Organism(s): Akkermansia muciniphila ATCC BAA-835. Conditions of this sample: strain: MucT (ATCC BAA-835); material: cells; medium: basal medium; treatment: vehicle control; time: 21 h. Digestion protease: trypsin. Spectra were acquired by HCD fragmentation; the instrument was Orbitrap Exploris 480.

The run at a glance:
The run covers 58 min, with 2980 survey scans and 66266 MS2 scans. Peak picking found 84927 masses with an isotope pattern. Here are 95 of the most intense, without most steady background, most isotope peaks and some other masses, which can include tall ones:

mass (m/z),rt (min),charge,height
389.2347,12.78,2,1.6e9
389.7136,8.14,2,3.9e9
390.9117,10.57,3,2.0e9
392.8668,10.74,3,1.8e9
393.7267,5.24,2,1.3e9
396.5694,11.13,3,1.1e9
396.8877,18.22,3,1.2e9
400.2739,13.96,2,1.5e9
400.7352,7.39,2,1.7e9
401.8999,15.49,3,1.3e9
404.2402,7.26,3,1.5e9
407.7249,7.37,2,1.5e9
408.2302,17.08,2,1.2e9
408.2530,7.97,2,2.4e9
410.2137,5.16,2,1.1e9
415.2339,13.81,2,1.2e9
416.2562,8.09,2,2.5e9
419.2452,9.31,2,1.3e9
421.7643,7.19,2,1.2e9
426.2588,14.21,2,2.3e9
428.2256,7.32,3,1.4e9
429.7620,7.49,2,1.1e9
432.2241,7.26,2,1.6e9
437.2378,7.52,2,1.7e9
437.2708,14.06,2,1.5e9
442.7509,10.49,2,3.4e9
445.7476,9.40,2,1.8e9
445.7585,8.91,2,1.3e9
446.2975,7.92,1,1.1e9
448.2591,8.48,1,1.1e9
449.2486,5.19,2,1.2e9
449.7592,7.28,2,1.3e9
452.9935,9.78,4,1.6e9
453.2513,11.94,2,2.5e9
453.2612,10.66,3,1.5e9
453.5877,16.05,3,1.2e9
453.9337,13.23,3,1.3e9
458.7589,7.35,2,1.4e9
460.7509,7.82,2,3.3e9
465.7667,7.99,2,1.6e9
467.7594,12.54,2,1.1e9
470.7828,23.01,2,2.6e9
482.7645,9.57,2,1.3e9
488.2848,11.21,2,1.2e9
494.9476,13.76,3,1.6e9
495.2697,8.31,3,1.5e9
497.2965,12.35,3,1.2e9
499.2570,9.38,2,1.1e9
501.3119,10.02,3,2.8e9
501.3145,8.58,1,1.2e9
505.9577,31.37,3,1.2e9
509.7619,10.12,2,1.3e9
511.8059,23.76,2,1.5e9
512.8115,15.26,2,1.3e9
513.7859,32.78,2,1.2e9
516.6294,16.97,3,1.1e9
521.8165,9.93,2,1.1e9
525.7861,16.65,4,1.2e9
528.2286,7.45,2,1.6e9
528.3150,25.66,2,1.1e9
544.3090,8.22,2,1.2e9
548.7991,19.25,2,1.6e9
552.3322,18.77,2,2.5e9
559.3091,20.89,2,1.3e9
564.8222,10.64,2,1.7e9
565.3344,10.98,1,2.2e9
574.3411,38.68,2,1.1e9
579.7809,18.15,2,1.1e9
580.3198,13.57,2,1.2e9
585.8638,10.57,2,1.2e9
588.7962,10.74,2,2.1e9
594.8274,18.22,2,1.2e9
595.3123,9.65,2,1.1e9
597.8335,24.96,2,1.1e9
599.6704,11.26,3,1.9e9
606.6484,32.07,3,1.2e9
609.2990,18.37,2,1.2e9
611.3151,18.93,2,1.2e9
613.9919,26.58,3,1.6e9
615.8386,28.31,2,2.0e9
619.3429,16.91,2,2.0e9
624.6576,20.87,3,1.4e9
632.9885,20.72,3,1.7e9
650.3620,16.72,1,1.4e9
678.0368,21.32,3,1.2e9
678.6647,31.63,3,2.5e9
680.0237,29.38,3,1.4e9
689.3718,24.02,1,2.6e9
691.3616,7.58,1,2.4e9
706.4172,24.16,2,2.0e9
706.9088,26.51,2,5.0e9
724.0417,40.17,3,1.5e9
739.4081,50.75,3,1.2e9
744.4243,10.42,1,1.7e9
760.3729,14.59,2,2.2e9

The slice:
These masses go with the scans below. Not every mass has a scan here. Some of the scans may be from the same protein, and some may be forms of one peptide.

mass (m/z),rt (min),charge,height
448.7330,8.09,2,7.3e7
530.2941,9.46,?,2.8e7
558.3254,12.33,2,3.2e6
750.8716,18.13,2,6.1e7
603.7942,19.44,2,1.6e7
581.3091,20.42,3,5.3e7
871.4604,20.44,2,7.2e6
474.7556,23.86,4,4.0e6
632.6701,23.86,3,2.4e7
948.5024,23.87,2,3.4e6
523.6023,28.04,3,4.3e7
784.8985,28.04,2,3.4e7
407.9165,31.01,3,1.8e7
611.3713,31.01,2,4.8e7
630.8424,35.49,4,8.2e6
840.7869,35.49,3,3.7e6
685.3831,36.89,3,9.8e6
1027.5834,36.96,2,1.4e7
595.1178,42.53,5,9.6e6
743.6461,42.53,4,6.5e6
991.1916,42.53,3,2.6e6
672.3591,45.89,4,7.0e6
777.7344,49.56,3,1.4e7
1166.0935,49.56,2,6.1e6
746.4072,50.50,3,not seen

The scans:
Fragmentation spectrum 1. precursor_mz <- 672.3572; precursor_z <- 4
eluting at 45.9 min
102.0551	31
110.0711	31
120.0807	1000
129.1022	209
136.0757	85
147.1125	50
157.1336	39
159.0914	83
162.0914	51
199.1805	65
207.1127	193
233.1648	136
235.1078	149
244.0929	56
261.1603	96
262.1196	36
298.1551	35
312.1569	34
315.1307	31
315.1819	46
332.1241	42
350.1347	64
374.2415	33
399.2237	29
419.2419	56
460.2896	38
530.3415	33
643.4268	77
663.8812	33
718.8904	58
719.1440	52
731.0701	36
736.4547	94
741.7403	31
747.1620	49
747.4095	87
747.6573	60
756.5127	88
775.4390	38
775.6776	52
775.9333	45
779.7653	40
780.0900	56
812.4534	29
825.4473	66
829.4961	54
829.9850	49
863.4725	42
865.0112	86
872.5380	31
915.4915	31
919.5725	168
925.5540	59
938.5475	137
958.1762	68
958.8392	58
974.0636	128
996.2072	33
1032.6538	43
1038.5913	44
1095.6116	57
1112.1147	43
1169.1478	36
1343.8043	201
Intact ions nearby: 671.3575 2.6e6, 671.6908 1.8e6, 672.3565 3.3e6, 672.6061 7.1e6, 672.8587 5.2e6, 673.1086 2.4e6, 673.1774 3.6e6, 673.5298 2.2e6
Rank 1: FSDFNEAFAWKPDVIYLLRVQK
How sure: secure, 99%
Lower-ranked matches: -
Source protein: Aspartate carbamoyltransferase catalytic subunit (pyrB, B2ULR3)
Explained peaks:
* 102.0551 = Imm-E
* 120.0807 = Imm-F
* 129.1022 = y1-H2O
* 136.0757 = Imm-Y
* 147.1125 = y1
* 159.0914 = Imm-W
* 207.1127 = a2
* 235.1078 = b2
* 244.0929 = int(NE)
* 262.1196 = int(FN)
* 312.1569 = int(PDV)
* 315.1307 = int(NEA)
* 315.1819 = int(WK)
* 332.1241 = b3-H2O
* 350.1347 = b3
* 374.2415 = y3
* 460.2896 = y7(2+)
* 530.3415 = y4
* 643.4268 = y5
* 736.4547 = y12(2+)
* 756.5127 = y6
* 779.7653 = y19(3+)
* 829.4961 = y13(2+)
* 865.0112 = y14(2+)
* 919.5725 = y7
* 938.5475 = y15(2+)
* 974.0636 = y16(2+)
* 1032.6538 = y8
* 1038.5913 = y17(2+)
* 1095.6116 = y18(2+)
* 1169.1478 = y19(2+)
* 1343.8043 = y11

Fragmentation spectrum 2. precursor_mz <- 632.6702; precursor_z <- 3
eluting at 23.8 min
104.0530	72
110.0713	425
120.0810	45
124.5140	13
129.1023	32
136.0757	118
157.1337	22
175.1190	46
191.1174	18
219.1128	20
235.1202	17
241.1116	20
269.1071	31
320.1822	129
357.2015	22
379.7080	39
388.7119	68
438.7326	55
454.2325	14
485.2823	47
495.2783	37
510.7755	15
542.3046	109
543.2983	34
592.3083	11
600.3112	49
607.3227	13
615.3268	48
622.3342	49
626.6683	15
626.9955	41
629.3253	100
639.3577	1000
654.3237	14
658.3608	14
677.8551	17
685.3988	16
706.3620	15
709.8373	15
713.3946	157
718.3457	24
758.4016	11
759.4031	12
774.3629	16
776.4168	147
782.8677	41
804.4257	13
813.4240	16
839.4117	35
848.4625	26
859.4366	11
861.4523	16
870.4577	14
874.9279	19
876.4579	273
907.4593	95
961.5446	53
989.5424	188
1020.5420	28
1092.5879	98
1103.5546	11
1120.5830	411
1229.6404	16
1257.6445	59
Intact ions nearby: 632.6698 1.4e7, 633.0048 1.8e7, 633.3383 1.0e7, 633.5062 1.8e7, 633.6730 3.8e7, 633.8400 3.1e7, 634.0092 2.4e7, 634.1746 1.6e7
Rank 1: RISGEGLYIMHPGPVNR
How sure: secure, 99%
Lower-ranked matches: -
Source protein: Aspartate carbamoyltransferase catalytic subunit (pyrB, B2ULR3)
Explained peaks:
* 104.0530 = Imm-M
* 110.0713 = Imm-H
* 136.0757 = Imm-Y
* 175.1190 = y1
* 235.1202 = int(HP)
* 241.1116 = int(MH-CO)
* 269.1071 = int(MH)
* 320.1822 = y6(2+)
* 357.2015 = b7(2+)
* 388.7119 = y7(2+)
* 438.7326 = b8(2+)
* 454.2325 = y8(2+)
* 485.2823 = y4
* 495.2783 = b9(2+)
* 510.7755 = y9(2+)
* 542.3046 = y5
* 592.3083 = y10(2+)
* 600.3112 = b6
* 622.3342 = y6-NH3
* 626.6683 = parent-H2O(3+)
* 626.9955 = parent-NH3(3+)
* 629.3253 = b11(2+)
* 639.3577 = y6
* 677.8551 = b12(2+)
* 685.3988 = a7
* 706.3620 = b13(2+)
* 713.3946 = b7
* 776.4168 = y7
* 804.4257 = b15(2+)
* 848.4625 = a8
* 859.4366 = b8-NH3
* 861.4523 = b16(2+)
* 870.4577 = y16(2+)
* 876.4579 = b8
* 907.4593 = y8
* 961.5446 = a9
* 989.5424 = b9
* 1020.5420 = y9
* 1092.5879 = a10
* 1103.5546 = b10-NH3
* 1120.5830 = b10
* 1229.6404 = a11
* 1257.6445 = b11

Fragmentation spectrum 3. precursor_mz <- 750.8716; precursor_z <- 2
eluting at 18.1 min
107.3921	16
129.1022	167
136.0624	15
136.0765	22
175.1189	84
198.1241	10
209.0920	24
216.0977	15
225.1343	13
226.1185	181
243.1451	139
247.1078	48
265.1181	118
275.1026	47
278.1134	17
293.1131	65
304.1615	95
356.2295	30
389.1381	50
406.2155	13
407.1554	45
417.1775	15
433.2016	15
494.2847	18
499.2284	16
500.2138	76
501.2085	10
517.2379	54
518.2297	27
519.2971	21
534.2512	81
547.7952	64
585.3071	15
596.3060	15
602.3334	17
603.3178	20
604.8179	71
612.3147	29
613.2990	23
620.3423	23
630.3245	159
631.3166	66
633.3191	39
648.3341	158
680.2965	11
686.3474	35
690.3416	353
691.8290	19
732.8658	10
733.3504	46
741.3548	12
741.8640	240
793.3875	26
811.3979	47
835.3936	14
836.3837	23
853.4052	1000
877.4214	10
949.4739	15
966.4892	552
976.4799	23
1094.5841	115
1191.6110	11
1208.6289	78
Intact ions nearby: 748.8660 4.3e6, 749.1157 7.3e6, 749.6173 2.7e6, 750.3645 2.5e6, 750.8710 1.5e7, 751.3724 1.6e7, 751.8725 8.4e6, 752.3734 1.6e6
Rank 1: EYNKIYGVTEER
How sure: secure, 99%
Lower-ranked matches: -
Source protein: Aspartate carbamoyltransferase catalytic subunit (pyrB, B2ULR3)
Explained peaks:
* 136.0765 = Imm-Y
* 175.1189 = y1
* 243.1451 = int(NK)
* 265.1181 = a2
* 275.1026 = b2-H2O
* 278.1134 = int(YN)
* 293.1131 = b2
* 304.1615 = y2
* 356.2295 = int(NKI)
* 407.1554 = b3
* 433.2016 = y3
* 517.2379 = b4-H2O
* 518.2297 = b4-NH3
* 534.2512 = y4
* 547.7952 = y9(2+)
* 596.3060 = y10-NH3(2+)
* 604.8179 = y10(2+)
* 620.3423 = a5
* 630.3245 = b5-H2O
* 633.3191 = y5
* 648.3341 = b5
* 686.3474 = y11(2+)
* 690.3416 = y6
* 741.8640 = parent-H2O(2+)
* 793.3875 = b6-H2O
* 811.3979 = b6
* 835.3936 = y7-H2O
* 836.3837 = y7-NH3
* 853.4052 = y7
* 949.4739 = b8-H2O
* 966.4892 = y8
* 1094.5841 = y9
* 1191.6110 = y10-NH3
* 1208.6289 = y10

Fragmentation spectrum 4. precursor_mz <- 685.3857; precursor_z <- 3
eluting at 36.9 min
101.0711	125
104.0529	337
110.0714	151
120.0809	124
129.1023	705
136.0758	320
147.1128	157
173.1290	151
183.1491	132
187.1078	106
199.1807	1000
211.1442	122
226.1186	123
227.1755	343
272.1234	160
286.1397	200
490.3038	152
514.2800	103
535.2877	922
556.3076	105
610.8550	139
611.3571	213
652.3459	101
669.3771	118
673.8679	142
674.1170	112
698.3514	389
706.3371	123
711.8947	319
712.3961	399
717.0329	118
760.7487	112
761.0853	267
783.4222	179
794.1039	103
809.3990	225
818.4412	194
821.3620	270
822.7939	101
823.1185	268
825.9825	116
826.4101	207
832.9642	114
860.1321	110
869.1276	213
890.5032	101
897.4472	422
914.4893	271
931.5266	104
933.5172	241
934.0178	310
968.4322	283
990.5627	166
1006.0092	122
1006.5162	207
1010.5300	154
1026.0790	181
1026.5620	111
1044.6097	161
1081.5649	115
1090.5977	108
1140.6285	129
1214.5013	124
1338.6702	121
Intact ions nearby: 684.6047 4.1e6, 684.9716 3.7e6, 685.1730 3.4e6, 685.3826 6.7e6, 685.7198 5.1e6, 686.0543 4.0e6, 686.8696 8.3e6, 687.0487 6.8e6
Rank 1: LIYVKVQEALAQYPGFSK
How sure: secure, 99%
Lower-ranked matches: -
Source protein: Metal dependent phosphohydrolase (Amuc_0937, B2UQN4)
Explained peaks:
* 101.0711 = Imm-Q
* 120.0809 = Imm-F
* 129.1023 = y1-H2O
* 136.0758 = Imm-Y
* 147.1128 = y1
* 199.1807 = a2
* 227.1755 = b2
* 490.3038 = int(YVKV)
* 535.2877 = y5
* 698.3514 = y6
* 783.4222 = y14(2+)
* 826.4101 = y7
* 897.4472 = y8
* 914.4893 = y16(2+)
* 1010.5300 = y9
* 1044.6097 = b9
* 1081.5649 = y10
* 1338.6702 = y12
Probably mixed in: GVDMFDCVMPTR (2+), giving b3 272.1234, y6 706.3371, y7 821.3620, y8 968.4322, y10 1214.5013

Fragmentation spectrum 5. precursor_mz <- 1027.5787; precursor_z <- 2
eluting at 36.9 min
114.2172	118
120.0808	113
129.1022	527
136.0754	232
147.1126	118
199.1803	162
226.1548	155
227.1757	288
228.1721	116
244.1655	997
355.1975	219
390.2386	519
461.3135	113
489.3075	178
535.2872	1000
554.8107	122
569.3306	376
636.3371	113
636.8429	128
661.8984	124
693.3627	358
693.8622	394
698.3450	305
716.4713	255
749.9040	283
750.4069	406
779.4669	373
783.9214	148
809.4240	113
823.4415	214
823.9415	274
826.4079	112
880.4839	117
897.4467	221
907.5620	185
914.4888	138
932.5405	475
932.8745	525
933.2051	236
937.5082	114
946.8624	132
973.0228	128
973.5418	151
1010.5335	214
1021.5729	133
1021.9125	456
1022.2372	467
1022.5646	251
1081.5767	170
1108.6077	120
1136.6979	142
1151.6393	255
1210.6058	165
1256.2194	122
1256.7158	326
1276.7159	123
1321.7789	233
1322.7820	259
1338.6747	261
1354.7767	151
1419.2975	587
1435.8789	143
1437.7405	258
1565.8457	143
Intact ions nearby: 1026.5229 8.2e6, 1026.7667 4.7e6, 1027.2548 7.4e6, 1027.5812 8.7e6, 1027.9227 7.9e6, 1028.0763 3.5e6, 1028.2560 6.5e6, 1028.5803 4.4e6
Same neutral mass as scan 4, in a different charge state and at about the same time. The peaks in common include scan 4's y5, y6, y7, y8, y9, y10, y12 and y16(2+).
Rank 1: LIYVKVQEALAQYPGFSK
How sure: probable, 90%
Lower-ranked matches: -
Source protein: Metal dependent phosphohydrolase (Amuc_0937, B2UQN4)
Explained peaks:
* 120.0808 = Imm-F
* 129.1022 = y1-H2O
* 136.0754 = Imm-Y
* 147.1126 = y1
* 199.1803 = a2
* 227.1757 = b2
* 390.2386 = b3
* 461.3135 = a4
* 489.3075 = b4
* 535.2872 = y5
* 698.3450 = y6
* 716.4713 = b6
* 823.9415 = y15-H2O(2+)
* 826.4079 = y7
* 897.4467 = y8
* 914.4888 = y16(2+)
* 1010.5335 = y9
* 1081.5767 = y10
* 1210.6058 = y11
* 1338.6747 = y12
* 1437.7405 = y13
* 1565.8457 = y14
Probably mixed in: LGDKRPAAEAVYNLFINATKKPLPVEPK (3+), giving y2 244.1655, y5 569.3306, y7 779.4669, y8 907.5620, b11 1108.6077, y10 1136.6979, y12 1321.7789

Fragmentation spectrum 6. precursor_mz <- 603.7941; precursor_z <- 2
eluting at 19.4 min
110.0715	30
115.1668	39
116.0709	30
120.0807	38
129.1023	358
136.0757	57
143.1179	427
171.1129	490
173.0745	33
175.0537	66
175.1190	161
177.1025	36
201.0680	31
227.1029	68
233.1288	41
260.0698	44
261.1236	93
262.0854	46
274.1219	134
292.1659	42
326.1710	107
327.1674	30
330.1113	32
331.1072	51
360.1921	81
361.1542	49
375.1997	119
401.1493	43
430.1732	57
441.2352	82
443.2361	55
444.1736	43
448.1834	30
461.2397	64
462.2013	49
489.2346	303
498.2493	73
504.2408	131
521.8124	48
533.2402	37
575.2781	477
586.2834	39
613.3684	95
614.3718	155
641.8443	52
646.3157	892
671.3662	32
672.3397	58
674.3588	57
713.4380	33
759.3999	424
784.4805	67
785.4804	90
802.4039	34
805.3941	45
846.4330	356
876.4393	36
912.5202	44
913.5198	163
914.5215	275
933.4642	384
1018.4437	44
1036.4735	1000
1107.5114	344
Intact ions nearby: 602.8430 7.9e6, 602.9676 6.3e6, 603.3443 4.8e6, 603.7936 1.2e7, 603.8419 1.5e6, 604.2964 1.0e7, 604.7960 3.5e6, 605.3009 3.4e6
Rank 1: VACSSLAAEAER
How sure: secure, 99%
Lower-ranked matches: -
Source protein: Metal dependent phosphohydrolase (Amuc_0937, B2UQN4)
Explained peaks:
* 143.1179 = a2
* 171.1129 = b2
* 175.0537 = int(AC)
* 175.1190 = y1
* 262.0854 = int(ACS)
* 274.1219 = b3
* 361.1542 = b4
* 375.1997 = y3
* 430.1732 = b5-H2O
* 448.1834 = b5
* 504.2408 = y4
* 575.2781 = y5
* 646.3157 = y6
* 759.3999 = y7
* 846.4330 = y8
* 933.4642 = y9
* 1036.4735 = y10
* 1107.5114 = y11

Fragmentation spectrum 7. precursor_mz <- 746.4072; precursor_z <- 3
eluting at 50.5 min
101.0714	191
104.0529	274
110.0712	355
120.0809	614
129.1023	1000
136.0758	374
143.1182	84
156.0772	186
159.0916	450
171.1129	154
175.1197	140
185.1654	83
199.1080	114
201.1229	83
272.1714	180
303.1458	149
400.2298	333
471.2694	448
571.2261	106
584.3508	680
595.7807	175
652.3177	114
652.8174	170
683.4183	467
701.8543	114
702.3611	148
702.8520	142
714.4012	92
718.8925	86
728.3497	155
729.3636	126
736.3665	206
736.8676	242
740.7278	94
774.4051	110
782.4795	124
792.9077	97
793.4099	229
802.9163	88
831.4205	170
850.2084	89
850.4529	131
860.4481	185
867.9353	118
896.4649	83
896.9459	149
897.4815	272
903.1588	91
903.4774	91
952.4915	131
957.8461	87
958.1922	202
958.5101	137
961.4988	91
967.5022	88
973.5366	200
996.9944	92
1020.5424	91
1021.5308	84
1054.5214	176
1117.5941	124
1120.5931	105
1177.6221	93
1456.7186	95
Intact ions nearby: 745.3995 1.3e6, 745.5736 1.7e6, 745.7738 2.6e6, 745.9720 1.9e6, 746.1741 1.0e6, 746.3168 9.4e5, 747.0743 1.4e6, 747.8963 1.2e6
Rank 1: LKGDLFADIFGYDVVLAPQR
How sure: secure, 98%
Lower-ranked matches: -
Source protein: Metal dependent phosphohydrolase (Amuc_0937, B2UQN4)
Explained peaks:
* 101.0714 = Imm-Q
* 120.0809 = Imm-F
* 136.0758 = Imm-Y
* 175.1197 = y1
* 199.1080 = b4-NH3(2+)
* 400.2298 = y3
* 471.2694 = y4
* 584.3508 = y5
* 683.4183 = y6
* 728.3497 = b13(2+)
* 740.7278 = parent-NH3(3+)
* 782.4795 = y7
* 860.4481 = b8
* 903.4774 = y16-H2O(2+)
* 961.4988 = y17-NH3(2+)
* 973.5366 = b9
* 1117.5941 = y10
* 1120.5931 = b10
* 1177.6221 = b11

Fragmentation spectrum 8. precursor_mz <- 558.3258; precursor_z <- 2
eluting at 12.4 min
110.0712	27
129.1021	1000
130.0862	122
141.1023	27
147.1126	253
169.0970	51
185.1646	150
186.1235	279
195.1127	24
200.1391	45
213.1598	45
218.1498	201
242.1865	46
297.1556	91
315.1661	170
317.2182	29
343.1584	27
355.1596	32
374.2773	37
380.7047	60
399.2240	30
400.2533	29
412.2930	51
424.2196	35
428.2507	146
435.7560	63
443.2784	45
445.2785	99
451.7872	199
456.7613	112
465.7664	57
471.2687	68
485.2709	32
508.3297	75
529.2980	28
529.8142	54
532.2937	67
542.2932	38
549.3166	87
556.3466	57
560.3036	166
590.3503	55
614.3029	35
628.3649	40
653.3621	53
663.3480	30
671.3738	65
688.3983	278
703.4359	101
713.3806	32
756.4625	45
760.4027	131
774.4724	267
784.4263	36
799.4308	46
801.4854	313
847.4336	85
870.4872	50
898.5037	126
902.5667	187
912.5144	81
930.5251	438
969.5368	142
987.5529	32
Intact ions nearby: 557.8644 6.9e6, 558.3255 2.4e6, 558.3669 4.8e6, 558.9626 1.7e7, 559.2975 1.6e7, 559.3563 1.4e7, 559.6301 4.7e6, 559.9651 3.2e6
Rank 1: GKITLDELAR
How sure: outside chance, 25%
Lower-ranked matches: K(ac)KLSGTPSQK, outside chance, 20%; KK(ac)LSGTPSQK, outside chance, 10%; anything else, uncertain, 45%
Explained peaks, assuming the first:
* 169.0970 = b2-NH3
* 186.1235 = b2
* 400.2533 = b4
* 456.7613 = y8-H2O(2+)
* 465.7664 = y8(2+)
* 471.2687 = b9(2+)
* 529.8142 = y9(2+)
* 549.3166 = parent-H2O(2+)
* 628.3649 = b6
* 799.4308 = y7-H2O
* 870.4872 = b8
* 912.5144 = y8-H2O
* 930.5251 = y8
Probably mixed in: VLKALTDKVK (2+), giving y1 147.1126, b2 213.1598, y3 374.2773, b4 412.2930, y5 590.3503, y6 703.4359, y7 774.4724, y8 902.5667

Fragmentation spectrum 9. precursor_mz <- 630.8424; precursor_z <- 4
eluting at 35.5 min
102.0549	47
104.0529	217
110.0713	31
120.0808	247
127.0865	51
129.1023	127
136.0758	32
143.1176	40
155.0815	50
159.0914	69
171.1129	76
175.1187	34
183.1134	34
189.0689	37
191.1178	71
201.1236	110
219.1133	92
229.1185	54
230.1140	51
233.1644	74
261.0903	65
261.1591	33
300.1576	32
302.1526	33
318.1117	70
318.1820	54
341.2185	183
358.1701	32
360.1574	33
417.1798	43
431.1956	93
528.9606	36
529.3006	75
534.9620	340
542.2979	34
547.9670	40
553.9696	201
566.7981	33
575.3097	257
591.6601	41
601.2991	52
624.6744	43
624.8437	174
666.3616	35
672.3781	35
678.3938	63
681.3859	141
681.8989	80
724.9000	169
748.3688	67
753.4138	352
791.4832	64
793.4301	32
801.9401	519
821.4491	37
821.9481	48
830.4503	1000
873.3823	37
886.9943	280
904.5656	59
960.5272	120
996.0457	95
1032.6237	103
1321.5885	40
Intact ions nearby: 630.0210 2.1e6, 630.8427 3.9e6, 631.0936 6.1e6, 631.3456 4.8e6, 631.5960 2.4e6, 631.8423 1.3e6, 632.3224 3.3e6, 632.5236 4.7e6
Rank 1: LGMEVAFLGPGSLVPRTEHSGIPR
How sure: secure, 99%
Lower-ranked matches: -
Source protein: Aspartate carbamoyltransferase catalytic subunit (pyrB, B2ULR3)
Explained peaks:
* 102.0549 = Imm-E
* 104.0529 = Imm-M
* 110.0713 = Imm-H
* 120.0808 = Imm-F
* 127.0865 = int(GP-CO)
* 143.1176 = a2
* 155.0815 = int(GP)
* 171.1129 = b2
* 175.1187 = y1
* 183.1134 = int(SL-H2O)
* 189.0689 = int(GM)
* 191.1178 = int(AF-CO)
* 201.1236 = int(SL)
* 219.1133 = int(AF)
* 229.1185 = int(EV)
* 233.1644 = int(FL-CO)
* 261.0903 = int(ME)
* 261.1591 = int(FL)
* 300.1576 = int(EVA)
* 302.1526 = b3
* 318.1117 = int(GME)
* 318.1820 = int(VAF)
* 360.1574 = int(MEV)
* 417.1798 = int(GMEV)
* 431.1956 = b4
* 534.9620 = y15(3+)
* 553.9696 = y16(3+)
* 566.7981 = y10-NH3(2+)
* 575.3097 = y10(2+)
* 591.6601 = y17(3+)
* 601.2991 = b6
* 624.8437 = y11(2+)
* 666.3616 = y6
* 672.3781 = y12-H2O(2+)
* 681.3859 = y12(2+)
* 724.9000 = y13(2+)
* 748.3688 = b7
* 753.4138 = y14(2+)
* 793.4301 = y15-NH3(2+)
* 801.9401 = y15(2+)
* 821.4491 = y16-H2O(2+)
* 821.9481 = y16-H2O(2+)+i
* 830.4503 = y16(2+)
* 886.9943 = y17(2+)
* 960.5272 = y18(2+)
* 996.0457 = y19(2+)

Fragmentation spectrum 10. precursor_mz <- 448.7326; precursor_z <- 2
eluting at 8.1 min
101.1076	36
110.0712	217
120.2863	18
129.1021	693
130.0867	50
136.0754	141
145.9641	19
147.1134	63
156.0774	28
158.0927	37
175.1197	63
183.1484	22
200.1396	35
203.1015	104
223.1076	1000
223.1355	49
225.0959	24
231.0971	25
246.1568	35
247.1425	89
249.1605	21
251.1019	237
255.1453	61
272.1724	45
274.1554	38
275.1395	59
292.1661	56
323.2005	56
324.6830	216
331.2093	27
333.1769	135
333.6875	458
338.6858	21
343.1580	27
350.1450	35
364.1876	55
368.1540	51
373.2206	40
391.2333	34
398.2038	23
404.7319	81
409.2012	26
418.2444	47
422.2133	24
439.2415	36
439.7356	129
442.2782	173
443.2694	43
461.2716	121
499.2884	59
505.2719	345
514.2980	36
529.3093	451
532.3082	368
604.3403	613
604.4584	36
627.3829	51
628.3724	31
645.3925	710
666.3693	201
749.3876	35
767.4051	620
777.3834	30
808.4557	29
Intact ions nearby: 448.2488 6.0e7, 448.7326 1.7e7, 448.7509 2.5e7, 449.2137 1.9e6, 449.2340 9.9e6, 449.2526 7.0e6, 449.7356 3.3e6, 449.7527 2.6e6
Rank 1: TEHSGIPR
How sure: secure, 99%
Lower-ranked matches: -
Source protein: Aspartate carbamoyltransferase catalytic subunit (pyrB, B2ULR3)
Explained peaks:
* 110.0712 = Imm-H
* 158.0927 = y1-NH3
* 175.1197 = y1
* 203.1015 = a2
* 231.0971 = b2
* 255.1453 = y2-NH3
* 272.1724 = y2
* 324.6830 = y6-H2O(2+)
* 333.6875 = y6(2+)
* 350.1450 = b3-H2O
* 368.1540 = b3
* 398.2038 = y7(2+)
* 442.2782 = y4
* 529.3093 = y5
* 666.3693 = y6
Probably mixed in: SYLAKGEK (2+), giving y1 147.1134, b2 251.1019, y3 333.1769, b3 364.1876, y4 461.2716, y5 532.3082, y6 645.3925, b7 749.3876, y7 808.4557

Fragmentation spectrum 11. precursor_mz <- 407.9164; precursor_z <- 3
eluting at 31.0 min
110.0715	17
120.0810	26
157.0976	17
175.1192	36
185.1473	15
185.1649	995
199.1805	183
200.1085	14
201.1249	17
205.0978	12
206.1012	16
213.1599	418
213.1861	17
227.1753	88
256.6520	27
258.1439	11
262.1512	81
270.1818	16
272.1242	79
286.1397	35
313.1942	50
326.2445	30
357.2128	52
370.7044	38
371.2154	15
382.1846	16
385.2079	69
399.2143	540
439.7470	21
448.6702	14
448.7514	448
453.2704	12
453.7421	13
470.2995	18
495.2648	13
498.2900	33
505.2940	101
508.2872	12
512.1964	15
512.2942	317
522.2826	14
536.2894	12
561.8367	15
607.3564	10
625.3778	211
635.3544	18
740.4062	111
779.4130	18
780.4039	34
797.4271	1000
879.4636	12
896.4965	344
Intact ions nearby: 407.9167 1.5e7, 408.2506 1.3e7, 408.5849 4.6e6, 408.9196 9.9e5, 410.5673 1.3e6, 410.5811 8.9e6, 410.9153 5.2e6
Rank 1: VLIVGDILHSR
How sure: secure, 99%
Lower-ranked matches: -
Source protein: Aspartate carbamoyltransferase catalytic subunit (pyrB, B2ULR3)
Explained peaks:
* 110.0715 = Imm-H
* 157.0976 = int(VG)
* 175.1192 = y1
* 185.1649 = a2
* 199.1805 = int(LI-CO)
* 200.1085 = y3(2+)
* 213.1599 = b2
* 227.1753 = int(LI)
* 256.6520 = y4(2+)
* 262.1512 = y2
* 270.1818 = int(IVG)
* 272.1242 = int(VGD)
* 286.1397 = int(GDI)
* 313.1942 = y5(2+)
* 326.2445 = b3
* 370.7044 = y6(2+)
* 382.1846 = y3-NH3
* 385.2079 = int(IVGD)
* 399.2143 = y3
* 439.7470 = y8-H2O(2+)
* 448.7514 = y8(2+)
* 495.2648 = y4-NH3
* 505.2940 = y9(2+)
* 512.2942 = y4
* 561.8367 = y10(2+)
* 625.3778 = y5
* 740.4062 = y6
* 779.4130 = y7-H2O
* 780.4039 = y7-NH3
* 797.4271 = y7
* 879.4636 = y8-NH3
* 896.4965 = y8

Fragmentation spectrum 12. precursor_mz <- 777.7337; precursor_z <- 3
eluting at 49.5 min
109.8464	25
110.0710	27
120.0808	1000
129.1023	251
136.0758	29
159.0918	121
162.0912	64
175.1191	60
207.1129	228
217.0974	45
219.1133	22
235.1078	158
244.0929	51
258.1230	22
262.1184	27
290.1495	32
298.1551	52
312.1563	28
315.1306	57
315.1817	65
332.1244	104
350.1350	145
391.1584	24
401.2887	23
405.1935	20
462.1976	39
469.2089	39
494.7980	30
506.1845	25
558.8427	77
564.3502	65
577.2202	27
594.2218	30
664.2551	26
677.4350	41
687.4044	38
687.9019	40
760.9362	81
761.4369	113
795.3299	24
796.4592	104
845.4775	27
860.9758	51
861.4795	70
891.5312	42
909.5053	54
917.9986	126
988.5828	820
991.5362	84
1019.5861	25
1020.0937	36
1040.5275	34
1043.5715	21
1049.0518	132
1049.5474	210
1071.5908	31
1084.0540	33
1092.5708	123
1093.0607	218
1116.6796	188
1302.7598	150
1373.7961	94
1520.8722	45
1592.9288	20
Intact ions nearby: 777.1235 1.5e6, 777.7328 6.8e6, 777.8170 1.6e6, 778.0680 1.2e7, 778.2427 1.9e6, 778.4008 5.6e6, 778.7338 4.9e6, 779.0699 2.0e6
Against scan 1, this peptide measures about 355.22 Da lighter. Recurring here: that scan's b2 and b3. Moved by the same mass: scan 1's y4 to 175.1191 (y1 here), y6 to 401.2887 (y3 here), y7 to 564.3502 (y4 here), y8 to 677.4350 (y5 here), y11 to 988.5828 (y8 here).
Rank 1: FSDFNEAFAWKPDVIYLLR
How sure: secure, 99%
Lower-ranked matches: -
Source protein: Aspartate carbamoyltransferase catalytic subunit (pyrB, B2ULR3)
Explained peaks:
* 120.0808 = Imm-F
* 136.0758 = Imm-Y
* 159.0918 = Imm-W
* 175.1191 = y1
* 207.1129 = a2
* 217.0974 = b2-H2O
* 219.1133 = int(AF)
* 235.1078 = b2
* 244.0929 = int(NE)
* 258.1230 = int(AW)
* 262.1184 = int(FN)
* 290.1495 = int(AFA)
* 312.1563 = int(PDV)
* 315.1306 = int(NEA)
* 315.1817 = int(WK)
* 332.1244 = b3-H2O
* 350.1350 = b3
* 401.2887 = y3
* 405.1935 = int(FAW)
* 462.1976 = int(FNEA)
* 494.7980 = y8(2+)
* 558.8427 = y9(2+)
* 564.3502 = y4
* 594.2218 = b5-NH3
* 677.4350 = y5
* 687.4044 = y11(2+)
* 687.9019 = y11(2+)+i
* 760.9362 = y12(2+)
* 761.4369 = y12(2+)+i
* 796.4592 = y13(2+)
* 860.9758 = y14(2+)
* 861.4795 = y14(2+)+i
* 891.5312 = y7
* 917.9986 = y15(2+)
* 988.5828 = y8
* 991.5362 = y16(2+)
* 1040.5275 = y17-NH3(2+)
* 1049.0518 = y17(2+)
* 1049.5474 = y17(2+)+i
* 1084.0540 = y18-NH3(2+)
* 1092.5708 = y18(2+)
* 1116.6796 = y9
* 1302.7598 = y10
* 1373.7961 = y11
* 1520.8722 = y12

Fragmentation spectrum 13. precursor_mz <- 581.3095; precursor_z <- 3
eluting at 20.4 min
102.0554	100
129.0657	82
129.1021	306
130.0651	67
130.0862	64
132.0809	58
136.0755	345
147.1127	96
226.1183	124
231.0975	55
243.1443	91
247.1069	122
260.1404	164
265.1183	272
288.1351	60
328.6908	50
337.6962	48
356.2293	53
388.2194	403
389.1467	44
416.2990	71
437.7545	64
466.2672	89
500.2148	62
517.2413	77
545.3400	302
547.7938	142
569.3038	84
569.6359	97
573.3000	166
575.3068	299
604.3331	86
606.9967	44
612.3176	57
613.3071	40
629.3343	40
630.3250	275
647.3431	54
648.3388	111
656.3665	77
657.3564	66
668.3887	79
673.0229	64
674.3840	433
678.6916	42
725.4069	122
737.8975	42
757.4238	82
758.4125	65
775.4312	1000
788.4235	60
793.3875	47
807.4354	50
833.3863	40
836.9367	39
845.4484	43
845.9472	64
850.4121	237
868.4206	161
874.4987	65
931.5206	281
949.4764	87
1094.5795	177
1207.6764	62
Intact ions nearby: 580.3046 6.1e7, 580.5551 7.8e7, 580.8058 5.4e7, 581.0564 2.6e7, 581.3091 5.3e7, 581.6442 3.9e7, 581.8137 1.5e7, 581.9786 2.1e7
Compared with scan 3, this peptide measures about 241.18 Da heavier. The peaks in common include that scan's b5. Shifted by that mass: that scan's y1 to 416.2990 (y3 here), y2 to 545.3400 (y4 here), y3 to 674.3840 (y5 here), y4 to 775.4312 (y6 here), y5 to 874.4987 (y7 here).
Rank 1: EYNKIYGVTEERLK
How sure: secure, 99%
Lower-ranked matches: -
Source protein: Aspartate carbamoyltransferase catalytic subunit (pyrB, B2ULR3)
Explained peaks:
* 102.0554 = a1
* 129.1021 = y1-H2O
* 130.0862 = y1-NH3
* 136.0755 = Imm-Y
* 147.1127 = y1
* 231.0975 = int(TE)
* 243.1443 = int(NK)
* 265.1183 = a2
* 328.6908 = y5-H2O(2+)
* 337.6962 = y5(2+)
* 356.2293 = int(NKI)
* 388.2194 = y6(2+)
* 389.1467 = b3-H2O
* 416.2990 = y3
* 437.7545 = y7(2+)
* 466.2672 = y8(2+)
* 517.2413 = b4-H2O
* 545.3400 = y4
* 547.7938 = y9(2+)
* 575.3068 = parent-H2O(3+)
* 604.3331 = y10(2+)
* 630.3250 = b5-H2O
* 648.3388 = b5
* 656.3665 = y5-H2O
* 657.3564 = y5-NH3
* 668.3887 = y11(2+)
* 674.3840 = y5
* 725.4069 = y12(2+)
* 757.4238 = y6-H2O
* 758.4125 = y6-NH3
* 775.4312 = y6
* 793.3875 = b6-H2O
* 850.4121 = b7-H2O
* 868.4206 = b7
* 874.4987 = y7
* 931.5206 = y8
* 949.4764 = b8-H2O
* 1094.5795 = y9
* 1207.6764 = y10

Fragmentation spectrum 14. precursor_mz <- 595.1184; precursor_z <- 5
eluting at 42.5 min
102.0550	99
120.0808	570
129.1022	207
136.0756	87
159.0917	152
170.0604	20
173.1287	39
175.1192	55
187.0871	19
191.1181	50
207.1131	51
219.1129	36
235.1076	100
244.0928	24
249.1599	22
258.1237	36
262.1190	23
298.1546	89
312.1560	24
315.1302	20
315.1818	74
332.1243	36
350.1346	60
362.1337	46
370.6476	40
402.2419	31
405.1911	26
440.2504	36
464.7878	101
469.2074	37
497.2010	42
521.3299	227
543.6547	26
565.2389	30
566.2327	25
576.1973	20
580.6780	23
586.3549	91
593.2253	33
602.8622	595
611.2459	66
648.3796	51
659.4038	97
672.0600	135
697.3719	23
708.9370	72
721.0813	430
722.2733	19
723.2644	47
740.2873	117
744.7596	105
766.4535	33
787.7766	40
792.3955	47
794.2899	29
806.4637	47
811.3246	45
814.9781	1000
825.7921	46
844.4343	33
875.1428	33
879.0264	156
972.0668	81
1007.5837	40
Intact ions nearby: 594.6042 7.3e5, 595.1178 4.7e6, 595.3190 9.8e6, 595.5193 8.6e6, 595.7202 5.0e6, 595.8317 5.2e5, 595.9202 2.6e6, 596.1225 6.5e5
Compared with scan 1, this peptide measures about 285.16 Da heavier. The peaks in common include that scan's b2 and b3. Moved by the same mass, divided by the ion's charge: that scan's y7(2+) to 602.8622 (y9(2+) here), y12(2+) to 879.0264 (y14(2+) here), y13(2+) to 972.0668 (y15(2+) here), y14(2+) to 1007.5837 (y16(2+) here).
Rank 1: FSDFNEAFAWKPDVIYLLRVQKER
How sure: secure, 99%
Lower-ranked matches: -
Source protein: Aspartate carbamoyltransferase catalytic subunit (pyrB, B2ULR3)
Explained peaks:
* 102.0550 = Imm-E
* 120.0808 = Imm-F
* 136.0756 = Imm-Y
* 159.0917 = Imm-W
* 175.1192 = y1
* 191.1181 = int(AF-CO)
* 207.1131 = a2
* 219.1129 = int(AF)
* 235.1076 = b2
* 244.0928 = int(NE)
* 258.1237 = int(AW)
* 262.1190 = int(FN)
* 312.1560 = int(PDV)
* 315.1302 = int(NEA)
* 315.1818 = int(WK)
* 332.1243 = b3-H2O
* 350.1346 = b3
* 402.2419 = y9(3+)
* 405.1911 = int(FAW)
* 440.2504 = int(KPDV)
* 464.7878 = y7(2+)
* 469.2074 = a4
* 497.2010 = b4
* 521.3299 = y8(2+)
* 543.6547 = y13(3+)
* 586.3549 = y14(3+)
* 602.8622 = y9(2+)
* 611.2459 = b5
* 648.3796 = y15(3+)
* 659.4038 = y10(2+)
* 672.0600 = y16(3+)
* 708.9370 = y11(2+)
* 721.0813 = y17(3+)
* 722.2733 = b6-H2O
* 723.2644 = b6-NH3
* 740.2873 = b6
* 744.7596 = y18(3+)
* 766.4535 = y12(2+)
* 787.7766 = y19(3+)
* 806.4637 = y13-NH3(2+)
* 811.3246 = b7
* 814.9781 = y13(2+)
* 825.7921 = y20(3+)
* 879.0264 = y14(2+)
* 972.0668 = y15(2+)
* 1007.5837 = y16(2+)

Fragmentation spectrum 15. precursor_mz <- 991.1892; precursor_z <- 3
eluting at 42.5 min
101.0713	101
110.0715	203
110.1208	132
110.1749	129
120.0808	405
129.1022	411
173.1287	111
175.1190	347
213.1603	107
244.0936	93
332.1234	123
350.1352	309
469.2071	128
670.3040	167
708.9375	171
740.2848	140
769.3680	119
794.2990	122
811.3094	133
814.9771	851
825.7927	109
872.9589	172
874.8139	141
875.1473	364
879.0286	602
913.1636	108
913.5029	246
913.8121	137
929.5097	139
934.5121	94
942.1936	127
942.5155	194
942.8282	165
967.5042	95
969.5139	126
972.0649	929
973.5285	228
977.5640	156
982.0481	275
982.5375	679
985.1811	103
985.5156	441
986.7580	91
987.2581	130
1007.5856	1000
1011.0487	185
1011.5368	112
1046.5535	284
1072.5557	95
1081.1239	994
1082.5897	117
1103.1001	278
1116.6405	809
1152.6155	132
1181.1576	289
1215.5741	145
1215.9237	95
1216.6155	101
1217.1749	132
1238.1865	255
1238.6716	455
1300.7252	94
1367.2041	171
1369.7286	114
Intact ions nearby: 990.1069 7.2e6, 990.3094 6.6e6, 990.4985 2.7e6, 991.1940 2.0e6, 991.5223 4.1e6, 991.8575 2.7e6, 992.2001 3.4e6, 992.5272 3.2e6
The same neutral mass as scan 14, in a different charge state and at about the same time. The peaks in common include scan 14's b3, b6, y1, y11(2+), y13(2+), y14(2+), y15(2+) and y16(2+).
Rank 1: FSDFNEAFAWKPDVIYLLRVQKER
How sure: probable, 90%
Lower-ranked matches: -
Source protein: Aspartate carbamoyltransferase catalytic subunit (pyrB, B2ULR3)
Explained peaks:
* 101.0713 = Imm-Q
* 120.0808 = Imm-F
* 175.1190 = y1
* 213.1603 = int(VI)
* 244.0936 = int(NE)
* 332.1234 = b3-H2O
* 350.1352 = b3
* 708.9375 = y11(2+)
* 740.2848 = b6
* 794.2990 = b7-NH3
* 814.9771 = y13(2+)
* 874.8139 = y21(3+)
* 875.1473 = y21(3+)+i
* 879.0286 = y14(2+)
* 972.0649 = y15(2+)
* 985.1811 = parent-H2O(3+)
* 985.5156 = parent-NH3(3+)
* 1007.5856 = y16(2+)
* 1081.1239 = y17(2+)
* 1116.6405 = y18(2+)
* 1181.1576 = y19(2+)
* 1238.1865 = y20(2+)

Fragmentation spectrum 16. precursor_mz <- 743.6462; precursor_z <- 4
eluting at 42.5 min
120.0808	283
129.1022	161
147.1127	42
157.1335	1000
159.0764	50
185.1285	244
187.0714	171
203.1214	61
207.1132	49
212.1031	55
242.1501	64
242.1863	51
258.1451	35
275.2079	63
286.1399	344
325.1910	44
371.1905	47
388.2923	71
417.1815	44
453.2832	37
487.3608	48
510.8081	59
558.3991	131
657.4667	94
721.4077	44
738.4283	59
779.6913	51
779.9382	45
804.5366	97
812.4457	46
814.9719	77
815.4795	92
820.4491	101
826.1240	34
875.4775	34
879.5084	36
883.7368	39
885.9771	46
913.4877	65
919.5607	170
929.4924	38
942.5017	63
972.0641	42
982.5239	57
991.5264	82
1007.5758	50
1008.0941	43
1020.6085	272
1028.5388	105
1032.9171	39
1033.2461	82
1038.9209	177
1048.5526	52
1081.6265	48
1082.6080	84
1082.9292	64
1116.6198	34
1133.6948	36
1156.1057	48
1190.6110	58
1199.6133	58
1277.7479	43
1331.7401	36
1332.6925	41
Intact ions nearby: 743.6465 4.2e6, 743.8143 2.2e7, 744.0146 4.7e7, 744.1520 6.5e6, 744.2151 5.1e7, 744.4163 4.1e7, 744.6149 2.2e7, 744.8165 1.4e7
The same neutral mass as scan 14, in a different charge state and at about the same time. The peaks in common include scan 14's y13(2+), y15(2+) and y16(2+).
Rank 1: FSDFNEAFAWKPDVIYLLRVQKER
How sure: uncertain, 60%
Lower-ranked matches: anything else, uncertain, 40%
Source protein: Aspartate carbamoyltransferase catalytic subunit (pyrB, B2ULR3), if the peptide is right
Explained peaks:
* 120.0808 = Imm-F
* 207.1132 = a2
* 814.9719 = y13(2+)
* 815.4795 = y6
* 972.0641 = y15(2+)
* 1007.5758 = y16(2+)
* 1116.6198 = y18(2+)
Probably mixed in: AIGEVMPNLKGSLNGASFRVPTPTGSLTDFVAVLKK (5+), giving y1 147.1127, b2 185.1285, b3 242.1501, y2 275.2079, b4 371.1905, y3 388.2923, y8 919.5607, y9 1020.6085

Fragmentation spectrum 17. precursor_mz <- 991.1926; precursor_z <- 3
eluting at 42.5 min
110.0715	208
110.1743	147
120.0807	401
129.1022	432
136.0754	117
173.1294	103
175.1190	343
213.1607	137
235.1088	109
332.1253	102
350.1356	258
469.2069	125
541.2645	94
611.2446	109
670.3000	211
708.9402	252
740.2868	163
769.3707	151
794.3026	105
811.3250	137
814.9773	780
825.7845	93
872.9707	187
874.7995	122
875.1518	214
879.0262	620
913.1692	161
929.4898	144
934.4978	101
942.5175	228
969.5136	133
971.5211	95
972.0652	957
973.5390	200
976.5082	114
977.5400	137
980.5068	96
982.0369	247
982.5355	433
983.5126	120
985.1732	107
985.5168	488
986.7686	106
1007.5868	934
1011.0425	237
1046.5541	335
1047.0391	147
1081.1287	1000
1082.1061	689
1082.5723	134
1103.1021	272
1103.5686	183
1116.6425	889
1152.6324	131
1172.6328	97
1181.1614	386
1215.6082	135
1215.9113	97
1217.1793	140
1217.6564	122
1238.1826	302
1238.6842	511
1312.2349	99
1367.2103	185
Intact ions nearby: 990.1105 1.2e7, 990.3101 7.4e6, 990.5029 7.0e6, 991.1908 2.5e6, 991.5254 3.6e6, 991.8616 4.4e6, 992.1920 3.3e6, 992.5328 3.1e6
The same neutral mass as scan 14, at another charge and at about the same time. Recurring here: that scan's b6, b7, y1, y11(2+), y13(2+), y14(2+), y15(2+) and y16(2+).
Rank 1: FSDFNEAFAWKPDVIYLLRVQKER
How sure: secure, 99%
Lower-ranked matches: -
Source protein: Aspartate carbamoyltransferase catalytic subunit (pyrB, B2ULR3)
Explained peaks:
* 120.0807 = Imm-F
* 136.0754 = Imm-Y
* 175.1190 = y1
* 213.1607 = int(VI)
* 235.1088 = b2
* 332.1253 = b3-H2O
* 350.1356 = b3
* 611.2446 = b5
* 708.9402 = y11(2+)
* 740.2868 = b6
* 794.3026 = b7-NH3
* 811.3250 = b7
* 814.9773 = y13(2+)
* 879.0262 = y14(2+)
* 972.0652 = y15(2+)
* 985.1732 = parent-H2O(3+)
* 985.5168 = parent-NH3(3+)
* 1007.5868 = y16(2+)
* 1081.1287 = y17(2+)
* 1116.6425 = y18(2+)
* 1172.6328 = y19-NH3(2+)
* 1181.1614 = y19(2+)
* 1238.1826 = y20(2+)
* 1238.6842 = y20(2+)+i

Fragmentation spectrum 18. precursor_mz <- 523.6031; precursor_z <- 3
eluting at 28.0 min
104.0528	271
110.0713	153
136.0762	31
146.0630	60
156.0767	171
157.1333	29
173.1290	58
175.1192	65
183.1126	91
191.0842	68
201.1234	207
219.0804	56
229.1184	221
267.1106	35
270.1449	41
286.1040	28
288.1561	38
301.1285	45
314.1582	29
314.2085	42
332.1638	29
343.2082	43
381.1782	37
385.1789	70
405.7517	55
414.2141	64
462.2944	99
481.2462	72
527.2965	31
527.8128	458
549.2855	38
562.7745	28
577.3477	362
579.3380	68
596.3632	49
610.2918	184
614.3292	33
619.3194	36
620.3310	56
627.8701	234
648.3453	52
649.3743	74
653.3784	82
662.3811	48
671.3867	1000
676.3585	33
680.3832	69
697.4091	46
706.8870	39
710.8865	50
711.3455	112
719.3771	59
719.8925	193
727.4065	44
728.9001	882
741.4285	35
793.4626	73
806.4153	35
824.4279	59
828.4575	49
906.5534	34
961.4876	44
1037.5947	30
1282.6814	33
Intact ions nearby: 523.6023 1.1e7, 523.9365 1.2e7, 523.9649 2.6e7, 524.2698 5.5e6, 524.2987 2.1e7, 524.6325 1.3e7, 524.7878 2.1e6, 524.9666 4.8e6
Rank 1: MSILYHLTPQTQH
How sure: secure, 99%
Lower-ranked matches: -
Source protein: Aspartate carbamoyltransferase catalytic subunit (pyrB, B2ULR3)
Explained peaks:
* 104.0528 = Imm-M
* 110.0713 = Imm-H
* 136.0762 = Imm-Y
* 156.0767 = y1
* 191.0842 = a2
* 219.0804 = b2
* 267.1106 = y2-NH3
* 314.1582 = b3-H2O
* 314.2085 = int(SIL)
* 332.1638 = b3
* 385.1789 = y3
* 414.2141 = int(LYH)
* 481.2462 = y8(2+)
* 527.2965 = int(ILYH)
* 562.7745 = y9(2+)
* 610.2918 = y5
* 619.3194 = y10(2+)
* 711.3455 = y6
* 719.3771 = y12(2+)
* 806.4153 = y7-H2O
* 824.4279 = y7
* 961.4876 = y8

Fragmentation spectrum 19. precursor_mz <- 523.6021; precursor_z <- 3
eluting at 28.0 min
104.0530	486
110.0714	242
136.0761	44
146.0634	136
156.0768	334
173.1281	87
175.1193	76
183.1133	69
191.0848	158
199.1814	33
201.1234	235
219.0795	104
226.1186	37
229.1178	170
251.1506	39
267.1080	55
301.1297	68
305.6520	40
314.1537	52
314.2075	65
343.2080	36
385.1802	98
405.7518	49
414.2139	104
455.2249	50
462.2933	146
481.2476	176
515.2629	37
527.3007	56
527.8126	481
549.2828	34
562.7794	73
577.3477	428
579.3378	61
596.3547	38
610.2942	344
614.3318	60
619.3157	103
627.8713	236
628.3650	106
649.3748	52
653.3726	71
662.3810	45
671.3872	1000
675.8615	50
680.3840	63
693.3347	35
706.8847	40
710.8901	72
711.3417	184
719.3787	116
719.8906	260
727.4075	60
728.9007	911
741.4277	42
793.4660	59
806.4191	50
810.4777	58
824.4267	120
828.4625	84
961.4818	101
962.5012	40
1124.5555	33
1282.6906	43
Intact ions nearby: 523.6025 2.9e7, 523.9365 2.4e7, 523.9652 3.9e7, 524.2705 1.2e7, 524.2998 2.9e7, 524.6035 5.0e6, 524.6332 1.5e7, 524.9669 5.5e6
The same precursor as scan 18 and at about the same time. Recurring here: that scan's y5, y6, y7, y8, y8(2+), y9(2+), y10(2+) and y12(2+).
Rank 1: MSILYHLTPQTQH
How sure: secure, 99%
Lower-ranked matches: -
Source protein: Aspartate carbamoyltransferase catalytic subunit (pyrB, B2ULR3)
Explained peaks:
* 104.0530 = Imm-M
* 110.0714 = Imm-H
* 136.0761 = Imm-Y
* 156.0768 = y1
* 191.0848 = a2
* 219.0795 = b2
* 267.1080 = y2-NH3
* 305.6520 = y5(2+)
* 314.1537 = b3-H2O
* 314.2075 = int(SIL)
* 385.1802 = y3
* 414.2139 = int(LYH)
* 455.2249 = int(PQTQ)
* 481.2476 = y8(2+)
* 515.2629 = int(YHLT)
* 527.3007 = int(ILYH)
* 562.7794 = y9(2+)
* 610.2942 = y5
* 619.3157 = y10(2+)
* 675.8615 = y11(2+)
* 693.3347 = y6-H2O
* 711.3417 = y6
* 719.3787 = y12(2+)
* 806.4191 = y7-H2O
* 824.4267 = y7
* 961.4818 = y8
* 1124.5555 = y9

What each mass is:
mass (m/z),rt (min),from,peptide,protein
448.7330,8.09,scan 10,TEHSGIPR,pyrB
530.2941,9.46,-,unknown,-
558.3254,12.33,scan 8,GKITLDELAR (only a guess),-
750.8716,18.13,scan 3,EYNKIYGVTEER,pyrB
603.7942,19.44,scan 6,VACSSLAAEAER,Metal dependent phosphohydrolase (B2UQN4)
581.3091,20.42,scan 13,EYNKIYGVTEERLK,pyrB
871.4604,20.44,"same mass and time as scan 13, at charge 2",EYNKIYGVTEERLK,pyrB
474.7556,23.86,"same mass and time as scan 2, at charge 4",RISGEGLYIMHPGPVNR,pyrB
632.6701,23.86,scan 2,RISGEGLYIMHPGPVNR,pyrB
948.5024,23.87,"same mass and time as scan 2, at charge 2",RISGEGLYIMHPGPVNR,pyrB
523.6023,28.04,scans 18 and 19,MSILYHLTPQTQH,pyrB
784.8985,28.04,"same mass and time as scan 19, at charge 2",MSILYHLTPQTQH,pyrB
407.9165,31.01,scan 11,VLIVGDILHSR,pyrB
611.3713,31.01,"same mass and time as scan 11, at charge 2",VLIVGDILHSR,pyrB
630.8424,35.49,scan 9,LGMEVAFLGPGSLVPRTEHSGIPR,pyrB
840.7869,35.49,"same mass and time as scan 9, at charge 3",LGMEVAFLGPGSLVPRTEHSGIPR,pyrB
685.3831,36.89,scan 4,LIYVKVQEALAQYPGFSK,Metal dependent phosphohydrolase (B2UQN4)
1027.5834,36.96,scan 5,LIYVKVQEALAQYPGFSK,Metal dependent phosphohydrolase (B2UQN4)
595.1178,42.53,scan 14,FSDFNEAFAWKPDVIYLLRVQKER,pyrB
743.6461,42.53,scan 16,FSDFNEAFAWKPDVIYLLRVQKER (uncertain),"pyrB, if the peptide is right"
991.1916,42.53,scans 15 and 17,FSDFNEAFAWKPDVIYLLRVQKER,pyrB
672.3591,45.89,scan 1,FSDFNEAFAWKPDVIYLLRVQK,pyrB
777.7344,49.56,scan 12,FSDFNEAFAWKPDVIYLLR,pyrB
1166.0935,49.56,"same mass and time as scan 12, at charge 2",FSDFNEAFAWKPDVIYLLR,pyrB
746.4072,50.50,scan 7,LKGDLFADIFGYDVVLAPQR,Metal dependent phosphohydrolase (B2UQN4)

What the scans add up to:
- Scans 1, 2, 3, 9, 10, 11, 12, 13, 14, 15, 17, 18 and 19: 10 peptides of Aspartate carbamoyltransferase catalytic subunit (pyrB, B2ULR3). These scans cover residues 159-169, 181-228, 239-269 and 297-309 of its 309 residues. Scan 16 may belong here too.
- Scans 4, 5, 6 and 7: 3 peptides of Metal dependent phosphohydrolase (Amuc_0937, B2UQN4). These scans cover residues 129-146, 247-258 and 499-518 of its 518 residues.